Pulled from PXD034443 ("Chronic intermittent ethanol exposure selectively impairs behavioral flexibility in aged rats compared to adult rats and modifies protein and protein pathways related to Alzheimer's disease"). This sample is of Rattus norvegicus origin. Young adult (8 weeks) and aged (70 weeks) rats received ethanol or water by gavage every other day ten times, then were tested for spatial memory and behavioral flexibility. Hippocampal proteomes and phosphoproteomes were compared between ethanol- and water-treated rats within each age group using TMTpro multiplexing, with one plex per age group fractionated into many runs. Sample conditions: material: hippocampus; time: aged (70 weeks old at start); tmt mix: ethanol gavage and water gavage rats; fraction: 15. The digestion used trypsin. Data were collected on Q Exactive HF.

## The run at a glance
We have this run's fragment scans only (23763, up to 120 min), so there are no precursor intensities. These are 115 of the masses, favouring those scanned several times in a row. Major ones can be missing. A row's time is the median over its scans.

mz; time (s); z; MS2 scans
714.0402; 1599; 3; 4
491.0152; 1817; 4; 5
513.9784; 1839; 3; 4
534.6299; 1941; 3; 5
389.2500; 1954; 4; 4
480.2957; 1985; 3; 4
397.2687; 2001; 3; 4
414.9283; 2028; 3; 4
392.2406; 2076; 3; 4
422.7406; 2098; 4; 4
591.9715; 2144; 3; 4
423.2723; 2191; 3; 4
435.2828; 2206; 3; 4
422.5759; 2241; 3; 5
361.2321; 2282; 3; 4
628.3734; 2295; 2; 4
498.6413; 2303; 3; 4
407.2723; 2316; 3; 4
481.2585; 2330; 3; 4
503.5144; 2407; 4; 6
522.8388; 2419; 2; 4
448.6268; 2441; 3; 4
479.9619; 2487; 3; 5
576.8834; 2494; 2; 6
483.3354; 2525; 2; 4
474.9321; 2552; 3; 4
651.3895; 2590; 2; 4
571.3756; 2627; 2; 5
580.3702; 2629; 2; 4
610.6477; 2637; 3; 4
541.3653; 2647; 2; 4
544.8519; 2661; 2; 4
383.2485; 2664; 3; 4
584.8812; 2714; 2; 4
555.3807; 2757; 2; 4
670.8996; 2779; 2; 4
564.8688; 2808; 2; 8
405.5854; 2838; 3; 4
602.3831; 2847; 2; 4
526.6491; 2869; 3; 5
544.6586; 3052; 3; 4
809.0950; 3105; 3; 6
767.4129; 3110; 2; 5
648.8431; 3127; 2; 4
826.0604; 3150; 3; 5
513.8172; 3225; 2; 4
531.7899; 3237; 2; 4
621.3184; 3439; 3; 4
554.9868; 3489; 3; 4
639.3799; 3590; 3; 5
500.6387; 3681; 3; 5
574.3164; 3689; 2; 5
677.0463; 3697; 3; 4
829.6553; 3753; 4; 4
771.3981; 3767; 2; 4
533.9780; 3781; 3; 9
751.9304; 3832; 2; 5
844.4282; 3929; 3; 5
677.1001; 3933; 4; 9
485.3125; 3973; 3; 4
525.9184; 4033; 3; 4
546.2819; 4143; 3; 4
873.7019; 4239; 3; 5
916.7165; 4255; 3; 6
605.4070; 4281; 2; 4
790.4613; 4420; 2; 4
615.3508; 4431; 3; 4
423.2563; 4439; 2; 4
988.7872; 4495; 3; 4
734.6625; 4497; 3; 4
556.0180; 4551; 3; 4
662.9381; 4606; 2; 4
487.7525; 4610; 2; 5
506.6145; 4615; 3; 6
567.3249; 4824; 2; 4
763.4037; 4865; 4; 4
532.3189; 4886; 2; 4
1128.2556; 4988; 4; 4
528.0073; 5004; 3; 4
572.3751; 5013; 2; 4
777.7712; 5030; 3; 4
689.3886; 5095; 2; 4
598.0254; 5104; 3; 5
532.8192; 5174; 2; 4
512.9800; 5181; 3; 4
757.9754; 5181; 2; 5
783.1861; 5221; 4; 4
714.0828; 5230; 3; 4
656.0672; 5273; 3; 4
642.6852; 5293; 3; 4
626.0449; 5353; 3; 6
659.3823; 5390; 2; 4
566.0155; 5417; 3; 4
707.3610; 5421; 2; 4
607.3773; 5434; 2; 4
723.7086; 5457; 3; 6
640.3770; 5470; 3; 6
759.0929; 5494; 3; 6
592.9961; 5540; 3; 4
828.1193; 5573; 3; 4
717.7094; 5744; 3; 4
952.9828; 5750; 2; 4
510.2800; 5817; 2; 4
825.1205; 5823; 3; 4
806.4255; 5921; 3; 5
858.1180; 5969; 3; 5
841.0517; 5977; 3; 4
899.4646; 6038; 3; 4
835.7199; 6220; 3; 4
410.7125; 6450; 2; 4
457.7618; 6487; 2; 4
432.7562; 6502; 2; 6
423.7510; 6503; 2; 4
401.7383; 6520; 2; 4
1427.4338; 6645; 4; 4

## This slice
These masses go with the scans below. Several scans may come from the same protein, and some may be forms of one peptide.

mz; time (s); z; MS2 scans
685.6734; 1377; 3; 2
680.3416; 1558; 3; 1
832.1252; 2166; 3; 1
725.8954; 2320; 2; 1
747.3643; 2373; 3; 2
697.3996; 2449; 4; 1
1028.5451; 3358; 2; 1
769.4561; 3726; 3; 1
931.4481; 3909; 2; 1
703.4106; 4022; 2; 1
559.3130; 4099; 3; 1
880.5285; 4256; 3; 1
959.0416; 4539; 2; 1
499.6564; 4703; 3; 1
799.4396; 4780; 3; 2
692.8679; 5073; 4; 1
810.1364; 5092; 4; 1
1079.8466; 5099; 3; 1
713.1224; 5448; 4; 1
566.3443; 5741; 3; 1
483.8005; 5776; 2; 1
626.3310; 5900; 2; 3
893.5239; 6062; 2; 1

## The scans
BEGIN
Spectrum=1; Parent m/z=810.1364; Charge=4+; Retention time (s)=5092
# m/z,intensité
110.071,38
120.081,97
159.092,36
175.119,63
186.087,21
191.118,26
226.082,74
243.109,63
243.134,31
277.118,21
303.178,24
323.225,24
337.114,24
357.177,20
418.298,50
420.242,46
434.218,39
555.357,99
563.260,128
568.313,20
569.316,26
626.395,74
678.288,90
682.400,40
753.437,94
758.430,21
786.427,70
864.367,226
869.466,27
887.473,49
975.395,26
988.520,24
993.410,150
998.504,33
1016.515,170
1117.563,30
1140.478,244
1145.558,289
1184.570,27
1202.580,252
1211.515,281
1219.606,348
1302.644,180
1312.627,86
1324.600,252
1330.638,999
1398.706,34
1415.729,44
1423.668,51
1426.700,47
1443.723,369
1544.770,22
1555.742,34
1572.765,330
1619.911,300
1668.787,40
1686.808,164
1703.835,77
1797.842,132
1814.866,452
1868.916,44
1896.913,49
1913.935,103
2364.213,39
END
Ion assignments: b(9)+ 1330.638 | b(13)+ 1814.866 | b(10)+ 1443.723 | b(11)+ 1572.765 | b(7)+ 1145.558 | y(9)+ 1211.515 | y(10)+ 1324.600 | b(8)+ 1202.580 | y(8)+ 1140.478 | y(6)+ 864.367 | a(9)+ 1302.644 | b(6)+ 1016.515 | b(12)+ 1686.808 | y(7)+ 993.410 | b(13)-NH3+ 1797.842 | y(4)+ 563.260 | b(14)+ 1913.935 | b(2)+ 555.357 | F immonium 120.081 | y(5)+ 678.288 | b(9)-H2O+ 1312.627 | b(3)+ 626.395 | b(4)+ 786.427 | internal NQ 243.109 | y(1)+ 175.119 | y(11)+ 1423.668 | b(1)+ 418.298 | b(5)+ 887.473 | b(14)-NH3+ 1896.913 | b(10)-NH3+ 1426.700 | a(10)+ 1415.729 | b(12)-H2O+ 1668.787 | y(3)+ 434.218 | H immonium 110.071 | W immonium 159.092 | b(11)-NH3+ 1555.742 | b(6)-H2O+ 998.504 | internal LE 243.134 | a(7)+ 1117.563 | b(5)-H2O+ 869.466 | b(8)-H2O+ 1184.570 | y(7)-H2O+ 975.395 | y(2)+ 303.178 | a(6)+ 988.520 | a(11)+ 1544.770 | internal FE 277.118 | internal GQ 186.087 | a(4)+ 758.430 | internal LEN 357.177
Top candidate: (+304.21)-LHAC(+57.02)TEEGQLENQVIAFEWDEMQR
Probability correct: 99%
From: Sorting nexin-27 (Snx27, Q8K4V4)

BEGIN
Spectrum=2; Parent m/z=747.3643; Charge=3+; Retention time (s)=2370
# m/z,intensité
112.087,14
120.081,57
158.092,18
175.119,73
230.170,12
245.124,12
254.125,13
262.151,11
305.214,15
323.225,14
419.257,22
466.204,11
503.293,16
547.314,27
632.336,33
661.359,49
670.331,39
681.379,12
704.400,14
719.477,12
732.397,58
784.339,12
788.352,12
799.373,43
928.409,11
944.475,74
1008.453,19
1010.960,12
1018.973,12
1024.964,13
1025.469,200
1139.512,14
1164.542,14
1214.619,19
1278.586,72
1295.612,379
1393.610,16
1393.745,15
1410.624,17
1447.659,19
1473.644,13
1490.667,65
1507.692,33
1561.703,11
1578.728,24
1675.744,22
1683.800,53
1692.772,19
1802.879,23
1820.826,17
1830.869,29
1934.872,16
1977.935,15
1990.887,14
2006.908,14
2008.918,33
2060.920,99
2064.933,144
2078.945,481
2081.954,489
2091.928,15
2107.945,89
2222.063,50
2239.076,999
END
Ion assignments: parent+ 2239.076 | y(10)+ 1295.612 | y(8)+ 1025.469 | b(6)+ 944.475 | y(1)+ 175.119 | y(10)-NH3+ 1278.586 | y(12)-NH3+ 1490.667 | b(4)+ 732.397 | F immonium 120.081 | b(12)+ 1683.800 | b(3)+ 661.359 | y(6)+ 799.373 | y(5)+ 670.331 | y(12)+ 1507.692 | b(13)+ 1830.869 | b(2)+ 547.314 | y(13)+ 1578.728 | a(13)+ 1802.879 | y(14)-NH3+ 1675.744 | b(1)+ 419.257 | y(14)+ 1692.772 | b(8)+ 1214.619 | y(1)-NH3+ 158.092 | y(15)+ 1820.826 | y(11)-NH3+ 1393.610 | b(14)+ 1977.935 | cleaved tag 305.214 | a(4)+ 704.400 | R-NH3 immonium 112.087 | y(9)-NH3+ 1164.542 | y(2)-NH3+ 245.124 | y(7)+ 928.409 | y(2)+ 262.151 | y(13)-NH3+ 1561.703
Top candidate: (+304.21)-NQNAPDNRPEENFFSR isolated at M+1
Probability correct: 99%
From: UPF2, regulator of nonsense mediated mRNA decay (Upf2, A0ABK0L3P4)

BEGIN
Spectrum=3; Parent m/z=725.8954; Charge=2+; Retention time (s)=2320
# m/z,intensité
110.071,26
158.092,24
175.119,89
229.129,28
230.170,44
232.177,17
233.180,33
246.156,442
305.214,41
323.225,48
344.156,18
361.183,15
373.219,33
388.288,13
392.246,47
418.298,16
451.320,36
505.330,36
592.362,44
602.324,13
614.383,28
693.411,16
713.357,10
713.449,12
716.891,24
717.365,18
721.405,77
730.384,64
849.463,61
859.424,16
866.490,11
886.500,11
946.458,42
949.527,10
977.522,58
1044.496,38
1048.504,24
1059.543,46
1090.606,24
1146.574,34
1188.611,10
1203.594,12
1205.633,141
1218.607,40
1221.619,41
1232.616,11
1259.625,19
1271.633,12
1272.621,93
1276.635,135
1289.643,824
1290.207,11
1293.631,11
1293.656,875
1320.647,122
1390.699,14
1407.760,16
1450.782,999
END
Ion assignments: parent+ 1450.782 | y(2)+ 246.156 | b(8)+ 1205.633 | y(1)+ 175.119 | b(4)+ 721.405 | y(6)+ 730.384 | b(5)+ 849.463 | b(6)+ 977.522 | b(1)+ 392.246 | y(9)+ 1059.543 | b(3)+ 592.362 | y(8)+ 946.458 | cleaved tag 305.214 | b(2)+ 505.330 | y(2)-NH3+ 229.129 | y(1)-NH3+ 158.092 | parent-H2O++ 716.891 | b(7)+ 1090.606 | y(3)-NH3+ 344.156 | y(7)+ 859.424 | a(4)+ 693.411 | y(3)+ 361.183 | y(5)+ 602.324 | a(6)+ 949.527 | y(6)-NH3+ 713.357 | b(8)-NH3+ 1188.611
Top candidate: (+304.21)-SLSEQQLDAR
Probability correct: 99%
From: Sorting nexin-27 (Snx27, Q8K4V4)

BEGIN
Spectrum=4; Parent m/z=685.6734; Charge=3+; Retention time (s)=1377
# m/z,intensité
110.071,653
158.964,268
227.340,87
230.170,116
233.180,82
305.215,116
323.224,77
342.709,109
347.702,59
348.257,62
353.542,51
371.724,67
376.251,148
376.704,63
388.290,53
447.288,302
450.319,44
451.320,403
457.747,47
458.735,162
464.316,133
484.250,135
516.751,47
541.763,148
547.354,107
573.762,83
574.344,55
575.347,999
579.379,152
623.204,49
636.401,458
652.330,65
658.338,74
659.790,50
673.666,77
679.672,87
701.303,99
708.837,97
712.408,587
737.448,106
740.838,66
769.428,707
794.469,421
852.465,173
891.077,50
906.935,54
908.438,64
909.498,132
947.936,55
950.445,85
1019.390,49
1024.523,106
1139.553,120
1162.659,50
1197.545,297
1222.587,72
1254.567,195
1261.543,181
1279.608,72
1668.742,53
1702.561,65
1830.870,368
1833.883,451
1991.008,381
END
Ion assignments: b(3)+ 575.347 | b(5)+ 769.428 | H immonium 110.071 | b(4)+ 712.408 | y(3)+ 636.401 | y(5)+ 794.469 | y(1)+ 451.320 | b(2)+ 447.288 | b(9)-CH4SO+ 1197.545 | b(10)-CH4SO+ 1254.567 | b(9)+ 1261.543 | b(6)-CH4SO+ 852.465 | b(6)++ 458.735 | y(2)+ 579.379 | b(1)+ 376.251 | y(6)+ 909.498 | y(8)+ 1139.553 | cleaved tag 305.215 | a(3)+ 547.354 | y(7)+ 1024.523 | y(4)+ 737.448 | b(11)-H2O++ 701.303 | y(11)-CH4SO++ 708.837 | parent-H2O+++ 679.672 | b(8)++ 573.762 | y(9)-CH4SO+ 1222.587 | y(10)-CH4SO+ 1279.608 | y(11)++ 740.838 | b(5)-NH3++ 376.704 | a(1)+ 348.257 | b(4)-H2O++ 347.702 | b(10)++ 659.790
Top candidate: (+304.21)-AAQHGM(+15.99)DDDGTGQK(+304.21)
Probability correct: 99%
From: Gelsolin (Gsn, Q68FP1)

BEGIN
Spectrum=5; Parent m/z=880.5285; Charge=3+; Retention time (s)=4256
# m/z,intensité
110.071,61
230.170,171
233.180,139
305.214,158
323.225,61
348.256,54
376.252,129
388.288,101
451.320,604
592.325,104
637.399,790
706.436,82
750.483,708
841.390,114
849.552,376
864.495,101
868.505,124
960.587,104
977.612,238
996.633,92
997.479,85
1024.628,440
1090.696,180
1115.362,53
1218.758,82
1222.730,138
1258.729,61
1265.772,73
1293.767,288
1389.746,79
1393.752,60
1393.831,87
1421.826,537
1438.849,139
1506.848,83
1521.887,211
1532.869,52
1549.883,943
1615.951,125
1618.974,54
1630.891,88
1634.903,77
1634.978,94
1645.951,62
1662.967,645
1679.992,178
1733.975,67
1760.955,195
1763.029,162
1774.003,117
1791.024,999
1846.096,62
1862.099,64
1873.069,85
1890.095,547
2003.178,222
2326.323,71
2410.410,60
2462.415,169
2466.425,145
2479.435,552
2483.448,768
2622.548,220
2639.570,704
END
Ion assignments: b(11)+ 1791.024 | b(9)+ 1549.883 | y(2)+ 637.399 | y(3)+ 750.483 | parent+ 2639.570 | b(10)+ 1662.967 | y(1)+ 451.320 | b(12)+ 1890.095 | b(8)+ 1421.826 | b(4)+ 1024.628 | y(4)+ 849.552 | b(7)+ 1293.767 | y(5)+ 977.612 | b(13)+ 2003.178 | a(9)+ 1521.887 | y(6)+ 1090.696 | a(11)+ 1763.029 | cleaved tag 305.214 | b(6)+ 1222.730 | b(1)+ 376.252 | y(11)+ 1615.951 | b(11)-NH3+ 1774.003 | b(3)+ 592.325 | y(5)-NH3+ 960.587 | a(10)+ 1634.978 | a(4)+ 996.633 | a(8)+ 1393.831 | b(12)-NH3+ 1873.069 | y(7)+ 1218.758 | a(7)+ 1265.772 | a(12)+ 1862.099 | b(10)-NH3+ 1645.951 | a(1)+ 348.256 | b(9)-NH3+ 1532.869
Top candidate: (+304.21)-ASEK(+304.21)PTAQQLQVLWK(+304.21)
Probability correct: 99%
From: Phospholipase A-2-activating protein (Plaa, P54319)

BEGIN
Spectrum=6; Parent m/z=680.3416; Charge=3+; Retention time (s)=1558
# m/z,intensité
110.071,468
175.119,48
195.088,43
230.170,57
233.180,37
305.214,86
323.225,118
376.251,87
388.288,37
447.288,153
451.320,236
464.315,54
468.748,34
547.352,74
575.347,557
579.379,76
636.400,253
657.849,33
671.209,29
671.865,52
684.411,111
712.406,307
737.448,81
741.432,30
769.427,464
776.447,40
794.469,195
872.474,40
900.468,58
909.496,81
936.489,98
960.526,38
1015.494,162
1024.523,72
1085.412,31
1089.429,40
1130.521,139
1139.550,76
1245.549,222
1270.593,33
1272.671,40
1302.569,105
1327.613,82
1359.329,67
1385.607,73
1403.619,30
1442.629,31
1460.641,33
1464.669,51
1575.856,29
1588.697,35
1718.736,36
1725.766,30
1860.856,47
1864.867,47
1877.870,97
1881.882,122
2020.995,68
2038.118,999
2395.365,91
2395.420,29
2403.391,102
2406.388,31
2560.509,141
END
Against scan 4, this peptide measures about 16.00 Da lighter. Recurring here: scan 4's y(1)+, y(2)+, y(3)+, y(4)+, y(5)+, y(6)+, y(7)+ and y(8)+. Moved by the same mass: that scan's b(9)+ to 1245.549.
Ion assignments: b(3)+ 575.347 | H immonium 110.071 | b(5)+ 769.427 | b(4)+ 712.406 | y(3)+ 636.400 | y(1)+ 451.320 | b(9)+ 1245.549 | y(5)+ 794.469 | b(7)+ 1015.494 | b(2)+ 447.288 | b(8)+ 1130.521 | a(4)+ 684.411 | b(10)+ 1302.569 | b(1)+ 376.251 | cleaved tag 305.214 | y(10)+ 1327.613 | y(4)+ 737.448 | y(6)+ 909.496 | y(2)+ 579.379 | y(8)+ 1139.550 | a(3)+ 547.352 | b(11)-H2O+ 1385.607 | y(7)+ 1024.523 | b(6)+ 900.468 | y(11)+ 1464.669 | internal HG 195.088 | a(6)+ 872.474 | b(13)+ 1588.697 | y(9)+ 1270.593 | b(12)+ 1460.641 | b(12)-H2O+ 1442.629 | b(11)+ 1403.619 | a(5)+ 741.432
Top candidate: (+304.21)-AAQHGMDDDGTGQK(+304.21)
Probability correct: 99%
From: Gelsolin (Gsn, Q68FP1)

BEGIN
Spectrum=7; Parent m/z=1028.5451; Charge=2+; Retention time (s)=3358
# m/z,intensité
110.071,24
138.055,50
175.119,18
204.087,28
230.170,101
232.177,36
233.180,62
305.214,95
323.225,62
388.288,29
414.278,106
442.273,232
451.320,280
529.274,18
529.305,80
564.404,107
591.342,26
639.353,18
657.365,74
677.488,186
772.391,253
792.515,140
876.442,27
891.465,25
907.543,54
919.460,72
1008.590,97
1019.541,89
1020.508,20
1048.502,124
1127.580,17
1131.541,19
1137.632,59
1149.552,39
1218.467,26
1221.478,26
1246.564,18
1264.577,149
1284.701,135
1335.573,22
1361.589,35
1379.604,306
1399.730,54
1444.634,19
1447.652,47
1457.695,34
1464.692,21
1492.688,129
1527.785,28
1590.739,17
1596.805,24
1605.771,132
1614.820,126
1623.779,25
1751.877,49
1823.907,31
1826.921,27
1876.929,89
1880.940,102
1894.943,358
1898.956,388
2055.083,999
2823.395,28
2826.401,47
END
Ion assignments: b(9)+ 1379.604 | y(1)+ 451.320 | b(4)+ 772.391 | b(1)+ 442.273 | y(3)+ 677.488 | b(8)+ 1264.577 | y(4)+ 792.515 | y(8)+ 1284.701 | b(11)+ 1605.771 | b(10)+ 1492.688 | y(11)+ 1614.820 | b(6)+ 1048.502 | y(2)+ 564.404 | a(1)+ 414.278 | y(6)+ 1008.590 | cleaved tag 305.214 | parent-H2O++ 1019.541 | b(2)+ 529.305 | b(3)+ 657.365 | b(5)+ 919.460 | y(7)+ 1137.632 | y(9)+ 1399.730 | y(5)+ 907.543 | b(7)+ 1149.552 | b(9)-H2O+ 1361.589 | y(10)+ 1527.785 | a(5)+ 891.465 | y(11)-H2O+ 1596.805 | H immonium 110.071 | a(10)+ 1464.692 | a(6)+ 1020.508 | b(7)-H2O+ 1131.541 | b(8)-H2O+ 1246.564 | b(3)-H2O+ 639.353
Top candidate: (+304.21)-HSQDFETDDLLK(+304.21)
Probability correct: 99%
From: Ras-specific guanine nucleotide-releasing factor 1 (Rasgrf1, P28818)

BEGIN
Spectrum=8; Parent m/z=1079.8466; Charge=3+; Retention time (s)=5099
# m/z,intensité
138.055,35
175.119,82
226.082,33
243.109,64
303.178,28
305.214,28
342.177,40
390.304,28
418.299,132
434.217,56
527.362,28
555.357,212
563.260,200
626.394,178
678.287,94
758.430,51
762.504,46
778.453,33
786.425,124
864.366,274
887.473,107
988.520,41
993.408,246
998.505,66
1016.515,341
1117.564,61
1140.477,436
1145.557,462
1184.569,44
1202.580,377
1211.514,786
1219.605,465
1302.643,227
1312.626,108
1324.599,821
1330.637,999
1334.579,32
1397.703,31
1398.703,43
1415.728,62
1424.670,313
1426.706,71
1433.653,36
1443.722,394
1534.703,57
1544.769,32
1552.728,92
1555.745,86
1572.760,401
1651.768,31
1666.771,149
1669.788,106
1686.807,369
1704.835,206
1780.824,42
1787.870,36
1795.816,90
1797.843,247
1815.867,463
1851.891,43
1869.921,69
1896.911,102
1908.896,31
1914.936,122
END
Same neutral mass as scan 1, at another charge and at about the same time. The peaks in common include scan 1's y(3)+, y(4)+, y(5)+, y(6)+, y(7)+, y(8)+, y(9)+ and y(10)+.
Ion assignments: b(9)+ 1330.637 | y(10)+ 1324.599 | y(9)+ 1211.514 | b(7)+ 1145.557 | y(8)+ 1140.477 | b(11)+ 1572.760 | b(10)+ 1443.722 | b(8)+ 1202.580 | b(12)+ 1686.807 | b(6)+ 1016.515 | y(6)+ 864.366 | b(13)-NH3+ 1797.843 | y(7)+ 993.408 | a(9)+ 1302.643 | b(2)+ 555.357 | y(4)+ 563.260 | b(3)+ 626.394 | b(1)+ 418.299 | b(4)+ 786.425 | b(9)-H2O+ 1312.626 | b(5)+ 887.473 | b(12)-NH3+ 1669.788 | b(14)-NH3+ 1896.911 | y(5)+ 678.287 | b(11)-NH3+ 1555.745 | y(1)+ 175.119 | b(10)-NH3+ 1426.706 | b(6)-H2O+ 998.505 | internal NQ 243.109 | a(10)+ 1415.728 | a(7)+ 1117.564 | y(12)-NH3+ 1534.703 | y(3)+ 434.217 | a(4)+ 758.430 | b(8)-H2O+ 1184.569 | a(6)+ 988.520 | internal NQV 342.177 | a(11)+ 1544.769 | y(2)+ 303.178 | cleaved tag 305.214 | a(2)+ 527.362 | a(1)+ 390.304
Top candidate: (+304.21)-LHAC(+57.02)TEEGQLENQVIAFEWDEMQR
Probability correct: 99%
From: Sorting nexin-27 (Snx27, Q8K4V4)

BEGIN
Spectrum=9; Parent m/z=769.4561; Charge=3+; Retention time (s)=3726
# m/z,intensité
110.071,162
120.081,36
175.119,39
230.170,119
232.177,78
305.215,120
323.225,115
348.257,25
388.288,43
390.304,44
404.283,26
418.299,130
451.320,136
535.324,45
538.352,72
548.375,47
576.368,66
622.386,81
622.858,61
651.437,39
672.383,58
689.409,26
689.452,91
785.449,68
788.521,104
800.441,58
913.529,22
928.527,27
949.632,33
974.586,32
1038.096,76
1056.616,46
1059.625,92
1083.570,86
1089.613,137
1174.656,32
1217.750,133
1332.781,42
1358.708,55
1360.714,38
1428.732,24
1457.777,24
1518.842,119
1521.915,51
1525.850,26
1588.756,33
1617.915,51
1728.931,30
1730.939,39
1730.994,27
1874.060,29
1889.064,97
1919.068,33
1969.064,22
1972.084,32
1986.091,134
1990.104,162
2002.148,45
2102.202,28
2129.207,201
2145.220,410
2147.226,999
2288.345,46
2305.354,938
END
Ion assignments: b(8)+ 1089.613 | y(1)+ 451.320 | y(5)+ 1217.750 | b(1)+ 418.299 | cleaved tag 305.215 | y(8)+ 1518.842 | b(5)+ 788.521 | y(12)+ 1889.064 | b(4)+ 689.452 | y(3)+ 622.386 | y(4)+ 785.449 | b(3)+ 576.368 | b(9)+ 1521.915 | y(9)+ 1617.915 | a(3)+ 548.375 | a(1)+ 390.304 | y(6)+ 1332.781 | b(7)+ 974.586 | b(12)++ 928.527 | y(10)+ 1730.994
Top candidate: (+304.21)-LGTLVGEDK(+304.21)YGNK(+304.21)
Probability correct: 99%
From: NADH dehydrogenase [ubiquinone] 1 alpha subcomplex subunit 12 (Ndufa12, F1LXA0)

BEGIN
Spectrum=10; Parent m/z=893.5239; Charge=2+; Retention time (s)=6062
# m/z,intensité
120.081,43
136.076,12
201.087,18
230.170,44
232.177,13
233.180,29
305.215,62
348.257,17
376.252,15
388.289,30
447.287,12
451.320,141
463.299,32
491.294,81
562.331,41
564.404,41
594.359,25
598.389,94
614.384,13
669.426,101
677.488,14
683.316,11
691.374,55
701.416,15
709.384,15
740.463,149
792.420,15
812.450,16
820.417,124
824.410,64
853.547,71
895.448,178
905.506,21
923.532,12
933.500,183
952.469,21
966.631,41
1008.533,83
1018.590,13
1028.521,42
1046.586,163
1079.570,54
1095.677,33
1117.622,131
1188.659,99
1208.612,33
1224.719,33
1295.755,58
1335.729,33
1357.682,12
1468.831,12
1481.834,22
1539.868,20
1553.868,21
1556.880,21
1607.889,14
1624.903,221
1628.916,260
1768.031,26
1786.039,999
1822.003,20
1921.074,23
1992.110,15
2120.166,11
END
Ion assignments: parent+ 1786.039 | b(5)+ 933.500 | b(6)+ 1046.586 | y(4)+ 740.463 | y(1)+ 451.320 | b(7)+ 1117.622 | b(4)+ 820.417 | y(3)+ 669.426 | b(8)+ 1188.659 | y(2)+ 598.389 | b(1)+ 491.294 | y(5)+ 853.547 | cleaved tag 305.215 | y(9)+ 1295.755 | b(3)+ 691.374 | F immonium 120.081 | y(6)+ 966.631 | b(2)+ 562.331 | y(8)+ 1224.719 | y(7)+ 1095.677 | b(9)+ 1335.729 | a(1)+ 463.299 | a(5)+ 905.506 | a(4)+ 792.420 | a(6)+ 1018.590
Top candidate: (+304.21)-WAEELIAAFK(+304.21)
Probability correct: 99%
From: Citramalyl-CoA lyase, mitochondrial (Clybl, Q5I0K3)

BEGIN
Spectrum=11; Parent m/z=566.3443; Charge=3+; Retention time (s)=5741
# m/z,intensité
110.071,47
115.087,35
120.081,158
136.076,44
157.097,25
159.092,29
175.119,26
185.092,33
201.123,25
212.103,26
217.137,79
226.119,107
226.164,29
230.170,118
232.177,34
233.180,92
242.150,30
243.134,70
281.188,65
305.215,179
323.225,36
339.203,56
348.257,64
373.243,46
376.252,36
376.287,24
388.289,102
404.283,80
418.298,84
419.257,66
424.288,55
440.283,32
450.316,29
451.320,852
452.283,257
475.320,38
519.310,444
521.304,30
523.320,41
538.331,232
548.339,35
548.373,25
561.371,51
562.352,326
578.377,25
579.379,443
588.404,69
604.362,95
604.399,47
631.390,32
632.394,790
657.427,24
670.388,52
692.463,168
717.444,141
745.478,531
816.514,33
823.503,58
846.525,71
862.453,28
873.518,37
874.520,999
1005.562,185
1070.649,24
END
Ion assignments: b(5)+ 874.520 | y(1)+ 451.320 | b(3)+ 632.394 | b(4)+ 745.478 | b(2)+ 519.310 | y(2)+ 579.379 | y(2)-NH3+ 562.352 | b(6)+ 1005.562 | cleaved tag 305.215 | y(3)+ 692.463 | b(1)+ 404.283 | a(5)+ 846.525 | internal LE 243.134 | y(4)+ 823.503 | y(2)-H2O+ 561.371 | a(3)+ 604.399 | internal LQ 242.150 | y(1)++ 226.164 | a(1)+ 376.287
Top candidate: (+304.21)-VDILEMLQK(+304.21)
Probability correct: 99%
From: Eukaryotic translation initiation factor 4E nuclear import factor 1 (Eif4enif1, A0A8I6A9M0)

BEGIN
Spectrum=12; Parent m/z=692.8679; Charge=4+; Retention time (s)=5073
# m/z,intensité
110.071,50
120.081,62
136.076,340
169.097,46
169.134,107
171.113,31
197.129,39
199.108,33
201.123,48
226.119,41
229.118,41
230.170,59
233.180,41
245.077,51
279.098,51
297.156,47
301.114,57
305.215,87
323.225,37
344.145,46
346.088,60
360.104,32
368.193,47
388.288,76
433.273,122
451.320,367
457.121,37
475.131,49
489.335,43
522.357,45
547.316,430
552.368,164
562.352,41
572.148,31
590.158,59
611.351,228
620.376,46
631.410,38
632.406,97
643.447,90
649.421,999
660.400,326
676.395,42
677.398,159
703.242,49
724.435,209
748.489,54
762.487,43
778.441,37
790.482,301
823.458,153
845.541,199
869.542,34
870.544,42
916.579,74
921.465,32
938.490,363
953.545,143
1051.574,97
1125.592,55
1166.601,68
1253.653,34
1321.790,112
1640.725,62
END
Ion assignments: y(3)+ 649.421 | b(2)+ 547.316 | y(1)+ 451.320 | b(5)+ 938.490 | Y immonium 136.076 | b(3)+ 660.400 | y(5)+ 845.541 | y(2)+ 552.368 | b(4)+ 823.458 | b(1)+ 433.273 | internal PV-CO 169.134 | b(6)+ 1051.574 | a(3)+ 632.406 | cleaved tag 305.215 | y(6)+ 916.579 | b(7)+ 1166.601 | b(11)+ 1640.725 | internal DDD 346.088 | y(4)+ 748.489 | internal DE 245.077 | internal YD 279.098 | internal DEDD 475.131 | internal DL-CO 201.123 | internal DLD 344.145 | internal AP 169.097 | internal DL 229.118 | internal PV 197.129 | y(3)-H2O+ 631.410 | internal PT 199.108 | internal DED 360.104 | b(5)-NH3+ 921.465 | internal VA 171.113
Top candidate: (+304.21)-QNLYDLDEDDDIVAPVPTK(+304.21)
Probability correct: 99%
From: Polymerase delta-interacting protein 3 (Poldip3, A6HT84)

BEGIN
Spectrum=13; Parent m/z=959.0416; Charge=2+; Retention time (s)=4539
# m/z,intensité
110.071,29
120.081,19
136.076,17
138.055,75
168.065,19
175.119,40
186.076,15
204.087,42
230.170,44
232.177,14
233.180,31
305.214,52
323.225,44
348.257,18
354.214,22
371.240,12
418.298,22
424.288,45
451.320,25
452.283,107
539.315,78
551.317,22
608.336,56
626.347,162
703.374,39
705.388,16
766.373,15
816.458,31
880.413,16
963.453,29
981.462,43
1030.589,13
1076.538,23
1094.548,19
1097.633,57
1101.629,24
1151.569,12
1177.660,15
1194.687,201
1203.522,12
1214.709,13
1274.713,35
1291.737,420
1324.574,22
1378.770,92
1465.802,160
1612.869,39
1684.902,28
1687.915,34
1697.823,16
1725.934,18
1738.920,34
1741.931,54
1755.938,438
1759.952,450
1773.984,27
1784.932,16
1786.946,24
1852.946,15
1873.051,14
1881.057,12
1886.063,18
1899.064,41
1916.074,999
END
Ion assignments: y(13)+ 1291.737 | y(12)+ 1194.687 | b(3)+ 626.347 | y(15)+ 1465.802 | b(1)+ 452.283 | y(14)+ 1378.770 | b(2)+ 539.315 | y(11)+ 1097.633 | b(3)-H2O+ 608.336 | cleaved tag 305.214 | a(1)+ 424.288 | y(1)+ 175.119 | y(7)+ 703.374 | y(13)-NH3+ 1274.713 | y(8)+ 816.458 | b(8)+ 1101.629 | y(3)-NH3+ 354.214 | F immonium 120.081 | b(4)-H2O+ 705.388 | y(12)-NH3+ 1177.660 | b(7)+ 1030.589 | b(9)+ 1214.709 | y(3)+ 371.240
Top candidate: (+304.21)-FSSPPPLAIGTSSPVR
Probability correct: 99%
From: Ras-specific guanine nucleotide-releasing factor 1 (Rasgrf1, P28818)

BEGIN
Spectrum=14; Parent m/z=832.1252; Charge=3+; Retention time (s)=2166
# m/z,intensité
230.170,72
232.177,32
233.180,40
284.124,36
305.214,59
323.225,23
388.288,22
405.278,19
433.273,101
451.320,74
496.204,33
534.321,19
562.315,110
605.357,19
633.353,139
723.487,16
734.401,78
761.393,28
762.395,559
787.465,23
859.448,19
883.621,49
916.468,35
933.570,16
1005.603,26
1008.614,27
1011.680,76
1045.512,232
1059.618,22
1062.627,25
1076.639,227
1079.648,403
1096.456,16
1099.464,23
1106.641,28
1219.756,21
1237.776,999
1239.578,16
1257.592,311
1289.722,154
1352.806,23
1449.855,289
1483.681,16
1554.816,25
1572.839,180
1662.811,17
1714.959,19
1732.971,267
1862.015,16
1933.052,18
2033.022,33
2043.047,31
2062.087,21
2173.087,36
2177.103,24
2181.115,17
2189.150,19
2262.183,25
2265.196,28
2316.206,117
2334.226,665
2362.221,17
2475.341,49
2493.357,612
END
Ion assignments: y(5)+ 1237.776 | b(4)+ 762.395 | b(9)+ 1257.592 | y(7)+ 1449.855 | y(10)+ 1732.971 | b(7)+ 1045.512 | b(3)+ 633.353 | b(2)+ 562.315 | b(1)+ 433.273 | a(4)+ 734.401 | y(3)+ 1011.680 | y(1)+ 451.320 | cleaved tag 305.214 | y(2)+ 883.621 | internal EPG 284.124 | b(6)+ 916.468 | internal PGEPD 496.204 | internal PEQK(+304.21) 787.465 | y(6)+ 1352.806 | y(13)+ 2062.087 | y(5)-H2O+ 1219.756 | y(10)-H2O+ 1714.959 | a(3)+ 605.357 | a(1)+ 405.278 | b(5)+ 859.448 | a(2)+ 534.321 | y(12)+ 1933.052 | y(11)+ 1862.015 | b(9)-H2O+ 1239.578 | b(11)+ 1483.681
Top candidate: (+304.21)-QEAEPGEPDPEQK(+304.21)K(+304.21)
Probability correct: 99%
From: Myosin phosphatase Rho interacting protein (Mprip, A0A0G2JUR5)

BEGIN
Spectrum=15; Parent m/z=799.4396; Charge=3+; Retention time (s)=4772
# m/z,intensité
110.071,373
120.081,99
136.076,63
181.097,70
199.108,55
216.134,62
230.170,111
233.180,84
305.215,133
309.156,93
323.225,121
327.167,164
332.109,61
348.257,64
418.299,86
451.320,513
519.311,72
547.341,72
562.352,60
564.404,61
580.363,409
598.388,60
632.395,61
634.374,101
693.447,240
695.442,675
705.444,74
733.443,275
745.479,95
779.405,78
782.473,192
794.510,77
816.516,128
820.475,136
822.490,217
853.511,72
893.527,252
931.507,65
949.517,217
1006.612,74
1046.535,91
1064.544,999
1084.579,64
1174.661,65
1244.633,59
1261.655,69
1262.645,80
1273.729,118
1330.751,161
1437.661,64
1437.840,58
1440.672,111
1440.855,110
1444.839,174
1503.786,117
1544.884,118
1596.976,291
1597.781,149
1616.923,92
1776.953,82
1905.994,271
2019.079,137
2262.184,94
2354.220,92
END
Ion assignments: b(7)+ 1064.544 | y(1)+ 451.320 | y(2)+ 580.363 | b(4)+ 733.443 | y(5)+ 893.527 | y(3)+ 693.447 | y(4)+ 822.490 | b(6)+ 949.517 | internal PTQ 327.167 | b(5)+ 820.475 | cleaved tag 305.215 | b(11)+ 1503.786 | b(3)+ 634.374 | internal PTQ-H2O 309.156 | b(7)-H2O+ 1046.535 | b(1)+ 418.299 | b(9)+ 1262.645 | y(6)+ 1006.612 | a(4)+ 705.444 | b(2)+ 547.341 | internal PT-H2O 181.097 | b(6)-H2O+ 931.507 | internal SED 332.109 | y(2)-H2O+ 562.352 | b(9)-H2O+ 1244.633 | internal PT 199.108
Top candidate: (+304.21)-LESVSEDPTQLAEIEK(+304.21)
Probability correct: 99%
From: N-terminal kinase-like protein (Scyl1, Q5M9F8)

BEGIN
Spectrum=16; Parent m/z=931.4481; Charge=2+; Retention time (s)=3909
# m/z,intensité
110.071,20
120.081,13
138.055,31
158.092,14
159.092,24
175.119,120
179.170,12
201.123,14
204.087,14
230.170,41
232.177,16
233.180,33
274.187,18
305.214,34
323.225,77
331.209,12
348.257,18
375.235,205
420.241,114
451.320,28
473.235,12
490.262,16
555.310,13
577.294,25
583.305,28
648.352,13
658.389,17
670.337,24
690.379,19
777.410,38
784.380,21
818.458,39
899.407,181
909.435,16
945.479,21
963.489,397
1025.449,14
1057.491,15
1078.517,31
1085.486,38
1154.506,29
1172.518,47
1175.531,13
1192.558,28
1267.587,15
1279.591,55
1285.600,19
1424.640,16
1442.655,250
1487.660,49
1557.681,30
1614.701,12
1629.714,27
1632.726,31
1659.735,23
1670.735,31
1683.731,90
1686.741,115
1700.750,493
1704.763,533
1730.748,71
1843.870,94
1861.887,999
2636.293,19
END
Ion assignments: parent+ 1861.887 | y(8)+ 963.489 | y(12)+ 1442.655 | y(3)+ 375.235 | b(5)+ 899.407 | y(1)+ 175.119 | b(1)+ 420.241 | y(11)+ 1279.591 | b(10)+ 1487.660 | b(7)+ 1172.518 | y(7)+ 777.410 | b(6)+ 1085.486 | cleaved tag 305.214 | y(9)+ 1078.517 | b(7)-H2O+ 1154.506 | b(2)+ 583.305 | y(10)+ 1192.558 | y(5)+ 577.294 | W immonium 159.092 | b(3)+ 670.337 | b(4)+ 784.380 | y(8)-H2O+ 945.479 | b(8)+ 1285.600 | y(6)+ 690.379 | y(2)+ 274.187 | y(4)+ 490.262 | y(12)-H2O+ 1424.640 | a(6)+ 1057.491 | b(8)-H2O+ 1267.587 | y(1)-NH3+ 158.092 | y(10)-NH3+ 1175.531 | a(2)+ 555.310 | y(4)-NH3+ 473.235
Top candidate: (+304.21)-DYSNDWSLSDTVR
Probability correct: 99%
From: Spermatogenesis-defective protein 39 homolog (Vipas39, Q5PQN6)

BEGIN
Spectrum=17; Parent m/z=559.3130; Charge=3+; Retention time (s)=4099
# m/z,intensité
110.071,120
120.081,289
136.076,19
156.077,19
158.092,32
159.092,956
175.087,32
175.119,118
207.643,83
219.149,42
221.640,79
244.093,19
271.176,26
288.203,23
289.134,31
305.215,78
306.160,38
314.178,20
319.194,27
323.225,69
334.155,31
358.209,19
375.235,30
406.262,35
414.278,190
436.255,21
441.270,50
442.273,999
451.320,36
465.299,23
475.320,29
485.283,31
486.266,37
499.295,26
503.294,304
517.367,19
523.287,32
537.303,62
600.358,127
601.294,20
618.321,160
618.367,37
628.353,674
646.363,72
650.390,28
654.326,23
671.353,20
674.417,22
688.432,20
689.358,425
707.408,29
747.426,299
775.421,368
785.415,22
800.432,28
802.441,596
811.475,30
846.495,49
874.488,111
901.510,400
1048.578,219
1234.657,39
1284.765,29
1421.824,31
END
Ion assignments: b(1)+ 442.273 | W immonium 159.092 | b(2)+ 628.353 | y(7)+ 802.441 | y(6)+ 689.358 | y(8)+ 901.510 | b(3)+ 775.421 | y(4)+ 503.294 | a(3)+ 747.426 | F immonium 120.081 | y(9)+ 1048.578 | a(1)+ 414.278 | y(5)+ 618.321 | a(2)+ 600.358 | H immonium 110.071 | y(1)+ 175.119 | b(4)+ 874.488 | b(1)++ 221.640 | cleaved tag 305.215 | a(4)+ 846.495 | y(10)+ 1234.657 | internal WF-CO 306.160 | y(4)-NH3+ 486.266 | y(1)-NH3+ 158.092 | y(4)-H2O+ 485.283 | internal WF 334.155 | y(3)+ 375.235 | y(2)-NH3+ 271.176 | y(2)+ 288.203 | y(7)-NH3+ 785.415 | y(5)-NH3+ 601.294 | y(6)-H2O+ 671.353 | internal DQ 244.093 | y(3)-NH3+ 358.209
Top candidate: (+304.21)-HWFVLADQSLR
Probability correct: 99%
From: Myosin phosphatase Rho interacting protein (Mprip, A0A0G2JUR5)

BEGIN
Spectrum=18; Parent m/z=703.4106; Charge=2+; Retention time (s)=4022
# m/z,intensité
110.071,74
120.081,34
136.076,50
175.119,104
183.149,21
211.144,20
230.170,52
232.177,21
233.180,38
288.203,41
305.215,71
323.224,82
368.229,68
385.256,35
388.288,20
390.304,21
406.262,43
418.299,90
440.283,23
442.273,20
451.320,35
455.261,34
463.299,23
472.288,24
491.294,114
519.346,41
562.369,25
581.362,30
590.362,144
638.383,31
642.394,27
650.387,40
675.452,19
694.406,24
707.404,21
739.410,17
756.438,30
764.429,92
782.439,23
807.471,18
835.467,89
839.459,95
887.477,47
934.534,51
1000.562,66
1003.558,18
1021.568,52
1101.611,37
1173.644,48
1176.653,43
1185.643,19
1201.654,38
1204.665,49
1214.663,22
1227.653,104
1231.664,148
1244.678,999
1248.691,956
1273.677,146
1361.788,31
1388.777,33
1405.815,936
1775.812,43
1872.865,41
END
Ion assignments: parent+ 1405.815 | y(1)+ 175.119 | b(4)+ 764.429 | b(5)+ 835.467 | cleaved tag 305.215 | y(3)-NH3+ 368.229 | y(9)+ 1000.562 | b(7)+ 1021.568 | b(6)+ 934.534 | y(8)+ 887.477 | b(1)+ 406.262 | y(2)+ 288.203 | b(2)+ 519.346 | b(3)+ 650.387 | y(3)+ 385.256 | y(4)-NH3+ 455.261 | y(7)+ 756.438 | y(6)+ 642.394 | y(4)+ 472.288 | parent-H2O++ 694.406 | a(5)+ 807.471 | b(7)-H2O+ 1003.558 | y(7)-NH3+ 739.410
Top candidate: (+304.21)-TLMNAVSPLR
Probability correct: 99%
From: WASH complex subunit 5 (Washc5, A0A8I6AFP0)

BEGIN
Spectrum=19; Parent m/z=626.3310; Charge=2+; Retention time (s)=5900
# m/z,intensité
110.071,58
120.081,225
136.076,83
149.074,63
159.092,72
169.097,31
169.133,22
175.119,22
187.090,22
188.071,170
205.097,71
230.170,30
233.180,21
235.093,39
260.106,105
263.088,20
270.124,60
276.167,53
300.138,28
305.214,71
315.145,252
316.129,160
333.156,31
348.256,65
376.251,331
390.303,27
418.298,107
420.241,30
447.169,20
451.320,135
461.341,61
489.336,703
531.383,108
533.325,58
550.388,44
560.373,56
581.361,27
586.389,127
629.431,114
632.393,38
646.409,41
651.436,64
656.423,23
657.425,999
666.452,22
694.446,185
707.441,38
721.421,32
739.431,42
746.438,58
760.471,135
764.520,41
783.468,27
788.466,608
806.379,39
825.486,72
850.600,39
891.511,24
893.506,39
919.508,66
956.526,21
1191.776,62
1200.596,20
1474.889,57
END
Ion assignments: b(4)+ 657.425 | b(2)+ 489.336 | b(5)+ 788.466 | b(1)+ 376.251 | y(2)-H2O+ 315.145 | y(2)-NH3+ 316.129 | a(5)+ 760.471 | b(3)+ 586.389 | a(4)+ 629.431 | internal MQ 260.106 | W immonium 159.092 | cleaved tag 305.214 | y(1)+ 205.097 | b(6)+ 919.508 | a(1)+ 348.256 | a(2)+ 461.341 | internal MM-CO 235.093 | internal PA 169.097 | y(2)+ 333.156 | internal PAM 300.138 | a(6)+ 891.511 | y(3)-NH3+ 447.169 | internal MM 263.088
Top candidate: (+304.21)-ALPAMMQW
Probability correct: 99%
From: Phosphatidylinositol-specific phospholipase C, X domain containing 3 (Plcxd3, D4A1H2)

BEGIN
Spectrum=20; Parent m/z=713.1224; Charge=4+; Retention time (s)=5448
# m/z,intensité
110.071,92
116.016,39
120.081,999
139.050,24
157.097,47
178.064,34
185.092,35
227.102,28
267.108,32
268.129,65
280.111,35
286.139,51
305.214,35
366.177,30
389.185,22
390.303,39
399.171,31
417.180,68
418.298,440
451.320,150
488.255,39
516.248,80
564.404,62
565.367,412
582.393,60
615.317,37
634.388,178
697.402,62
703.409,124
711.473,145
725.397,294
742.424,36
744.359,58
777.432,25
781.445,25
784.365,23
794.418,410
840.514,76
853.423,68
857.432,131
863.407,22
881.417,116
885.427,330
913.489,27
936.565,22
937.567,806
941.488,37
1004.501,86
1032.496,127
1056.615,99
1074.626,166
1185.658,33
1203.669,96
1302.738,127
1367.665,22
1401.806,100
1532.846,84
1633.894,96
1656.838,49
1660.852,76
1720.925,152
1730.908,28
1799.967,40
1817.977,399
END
Ion assignments: F immonium 120.081 | y(5)+ 937.567 | b(1)+ 418.298 | b(2)+ 565.367 | y(13)+ 1817.977 | b(4)+ 885.427 | b(3)+ 725.397 | y(6)+ 1074.626 | y(12)+ 1720.925 | y(1)+ 451.320 | y(3)+ 711.473 | a(4)+ 857.432 | y(8)+ 1302.738 | b(5)+ 1032.496 | y(9)+ 1401.806 | y(6)-H2O+ 1056.615 | y(7)+ 1203.669 | y(11)+ 1633.894 | H immonium 110.071 | a(5)+ 1004.501 | y(10)+ 1532.846 | internal PSTMV 516.248 | y(4)+ 840.514 | internal PSTM 417.180 | internal PST-H2O 268.129 | a(3)+ 697.402 | y(2)+ 564.404 | internal PST 286.139 | internal PS-CO 157.097 | y(13)-H2O+ 1799.967 | a(1)+ 390.303 | internal PSTMVV 615.317 | cleaved tag 305.214 | internal PS 185.092 | y(7)-H2O+ 1185.658 | internal EH 267.108 | internal VEH 366.177 | internal PE 227.102
Top candidate: (+304.21)-LFC(+57.02)C(+57.02)FPSTMVVEHPEFLK(+304.21)
Probability correct: 99%
From: a variant or close relative of Gelsolin (Gsn, Q68FP1)

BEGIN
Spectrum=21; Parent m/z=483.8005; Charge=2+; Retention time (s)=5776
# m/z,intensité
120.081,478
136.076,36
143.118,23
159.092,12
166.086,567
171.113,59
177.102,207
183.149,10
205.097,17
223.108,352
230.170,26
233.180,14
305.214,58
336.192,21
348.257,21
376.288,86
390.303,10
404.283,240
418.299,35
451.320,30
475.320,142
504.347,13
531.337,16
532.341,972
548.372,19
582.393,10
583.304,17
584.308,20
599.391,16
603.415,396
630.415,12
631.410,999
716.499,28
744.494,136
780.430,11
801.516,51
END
Ion assignments: b(4)+ 631.410 | b(3)+ 532.341 | y(1)+ 166.086 | F immonium 120.081 | a(4)+ 603.415 | y(2)+ 223.108 | b(1)+ 404.283 | b(2)+ 475.320 | b(5)+ 744.494 | a(1)+ 376.288 | internal LG 171.113 | cleaved tag 305.214 | b(6)+ 801.516 | a(5)+ 716.499 | internal LG-CO 143.118 | y(3)+ 336.192 | y(2)-H2O+ 205.097 | a(3)+ 504.347
Top candidate: (+304.21)-VAGVLGF
Probability correct: 99%
From: N-terminal kinase-like protein (Scyl1, Q5M9F8)

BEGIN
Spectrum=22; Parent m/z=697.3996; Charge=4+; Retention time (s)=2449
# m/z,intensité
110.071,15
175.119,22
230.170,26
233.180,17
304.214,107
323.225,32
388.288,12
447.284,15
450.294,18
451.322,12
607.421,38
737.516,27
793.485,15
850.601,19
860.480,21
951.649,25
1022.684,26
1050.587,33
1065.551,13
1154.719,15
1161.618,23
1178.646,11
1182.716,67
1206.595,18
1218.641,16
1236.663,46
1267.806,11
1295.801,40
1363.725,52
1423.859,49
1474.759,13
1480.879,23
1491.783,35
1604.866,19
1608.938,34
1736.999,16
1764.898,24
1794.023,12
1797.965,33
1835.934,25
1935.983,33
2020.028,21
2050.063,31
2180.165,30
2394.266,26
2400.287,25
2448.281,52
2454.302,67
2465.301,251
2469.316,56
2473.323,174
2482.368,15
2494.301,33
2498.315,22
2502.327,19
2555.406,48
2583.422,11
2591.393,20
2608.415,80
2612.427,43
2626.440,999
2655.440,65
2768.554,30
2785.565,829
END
Ion assignments: y(2)++ 304.214 | b(5)+ 1182.716 | y(10)+ 1363.725 | b(7)+ 1423.859 | b(6)+ 1295.801 | y(2)+ 607.421 | y(11)+ 1491.783 | b(9)+ 1608.938 | y(7)+ 1050.587 | y(16)+ 2050.063 | b(15)+ 2180.165 | b(1)+ 737.516 | b(4)+ 1022.684 | y(14)+ 1835.934 | b(3)+ 951.649 | y(13)+ 1764.898 | b(8)+ 1480.879 | y(8)-NH3+ 1161.618 | y(1)+ 175.119 | y(12)+ 1604.866 | b(2)+ 850.601 | b(10)+ 1736.999 | a(5)+ 1154.719 | y(4)+ 793.485 | y(11)-NH3+ 1474.759 | b(11)+ 1794.023 | y(8)+ 1178.646 | a(6)+ 1267.806
Top candidate: (+304.21)-K(+304.21)LTAC(+57.02)LQGQQGAEADK(+304.21)R
Probability correct: 99%
From: Rho GTPase-activating protein 44 (Arhgap44, F1LQX4)

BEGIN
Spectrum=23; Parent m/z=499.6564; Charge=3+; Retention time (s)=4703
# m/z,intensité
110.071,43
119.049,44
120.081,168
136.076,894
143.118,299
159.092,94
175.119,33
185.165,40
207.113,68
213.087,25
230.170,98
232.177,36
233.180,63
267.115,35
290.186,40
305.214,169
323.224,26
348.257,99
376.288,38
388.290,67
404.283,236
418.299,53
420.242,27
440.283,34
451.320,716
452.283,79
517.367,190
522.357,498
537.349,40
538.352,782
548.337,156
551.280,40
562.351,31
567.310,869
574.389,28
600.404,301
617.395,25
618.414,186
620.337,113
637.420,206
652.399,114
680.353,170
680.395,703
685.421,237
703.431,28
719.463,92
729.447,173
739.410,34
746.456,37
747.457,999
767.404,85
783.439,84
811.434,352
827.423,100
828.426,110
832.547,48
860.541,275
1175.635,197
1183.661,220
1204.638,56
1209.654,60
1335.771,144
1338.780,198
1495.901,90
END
Ion assignments: b(4)+ 747.457 | y(2)+ 538.352 | y(1)+ 451.320 | b(3)-H2O+ 600.404 | b(5)+ 860.541 | b(1)+ 404.283 | y(3)+ 637.420 | b(2)+ 517.367 | b(3)+ 618.414 | b(4)-H2O+ 729.447 | cleaved tag 305.214 | a(4)+ 719.463 | a(5)+ 832.547 | a(1)+ 376.288
Top candidate: (+304.21)-VLTELVSK(+304.21)
Probability correct: 99%
From: Retinoic acid receptor RXR-beta (Rxrb, P49743) (or a close relative)

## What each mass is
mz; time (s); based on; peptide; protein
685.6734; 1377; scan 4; (+304.21)-AAQHGM(+15.99)DDDGTGQK(+304.21); Gsn
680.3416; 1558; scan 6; (+304.21)-AAQHGMDDDGTGQK(+304.21); Gsn
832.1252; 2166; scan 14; (+304.21)-QEAEPGEPDPEQK(+304.21)K(+304.21); Mprip
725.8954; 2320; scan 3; (+304.21)-SLSEQQLDAR; Snx27
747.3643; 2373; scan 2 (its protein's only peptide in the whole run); (+304.21)-NQNAPDNRPEENFFSR isolated at M+1; Upf2 (rests on one peptide)
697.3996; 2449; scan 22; (+304.21)-K(+304.21)LTAC(+57.02)LQGQQGAEADK(+304.21)R; Arhgap44
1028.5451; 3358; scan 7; (+304.21)-HSQDFETDDLLK(+304.21); Rasgrf1
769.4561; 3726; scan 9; (+304.21)-LGTLVGEDK(+304.21)YGNK(+304.21); Ndufa12
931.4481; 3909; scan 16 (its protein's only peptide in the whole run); (+304.21)-DYSNDWSLSDTVR; Vipas39 (rests on one peptide)
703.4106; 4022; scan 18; (+304.21)-TLMNAVSPLR; Washc5
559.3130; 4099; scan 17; (+304.21)-HWFVLADQSLR; Mprip
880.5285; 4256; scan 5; (+304.21)-ASEK(+304.21)PTAQQLQVLWK(+304.21); Plaa
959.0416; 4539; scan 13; (+304.21)-FSSPPPLAIGTSSPVR; Rasgrf1
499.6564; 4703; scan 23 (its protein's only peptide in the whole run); (+304.21)-VLTELVSK(+304.21); Rxrb (or a close relative) (rests on one peptide)
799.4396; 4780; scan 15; (+304.21)-LESVSEDPTQLAEIEK(+304.21); Scyl1
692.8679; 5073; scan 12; (+304.21)-QNLYDLDEDDDIVAPVPTK(+304.21); Poldip3
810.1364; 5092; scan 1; (+304.21)-LHAC(+57.02)TEEGQLENQVIAFEWDEMQR; Snx27
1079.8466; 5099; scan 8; (+304.21)-LHAC(+57.02)TEEGQLENQVIAFEWDEMQR; Snx27
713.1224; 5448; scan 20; (+304.21)-LFC(+57.02)C(+57.02)FPSTMVVEHPEFLK(+304.21); a variant or close relative of Gsn
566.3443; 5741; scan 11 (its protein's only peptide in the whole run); (+304.21)-VDILEMLQK(+304.21); Eif4enif1 (rests on one peptide)
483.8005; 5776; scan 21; (+304.21)-VAGVLGF; Scyl1
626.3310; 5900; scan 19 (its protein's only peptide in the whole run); (+304.21)-ALPAMMQW; Plcxd3 (rests on one peptide)
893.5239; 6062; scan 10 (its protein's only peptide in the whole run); (+304.21)-WAEELIAAFK(+304.21); Clybl (rests on one peptide)

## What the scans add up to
- Scans 1, 3 and 8: 2 peptides of Sorting nexin-27 (Snx27, Q8K4V4). These scans cover residues 224-233 and 451-474 of its 539 residues.
- Scans 4, 6 and 20: 2 peptides of Gelsolin (Gsn, Q68FP1) or of its close relatives.
- Scans 7 and 13: 2 peptides of Ras-specific guanine nucleotide-releasing factor 1 (Rasgrf1, P28818). These scans cover residues 719-734 and 936-947 of its 1244 residues.
- Scans 14 and 17: 2 peptides of Myosin phosphatase Rho interacting protein (Mprip, A0A0G2JUR5). These scans cover residues 528-538 and 636-649 of its 2428 residues.
- Scans 15 and 21: 2 peptides of N-terminal kinase-like protein (Scyl1, Q5M9F8). These scans cover residues 485-491 and 537-552 of its 807 residues.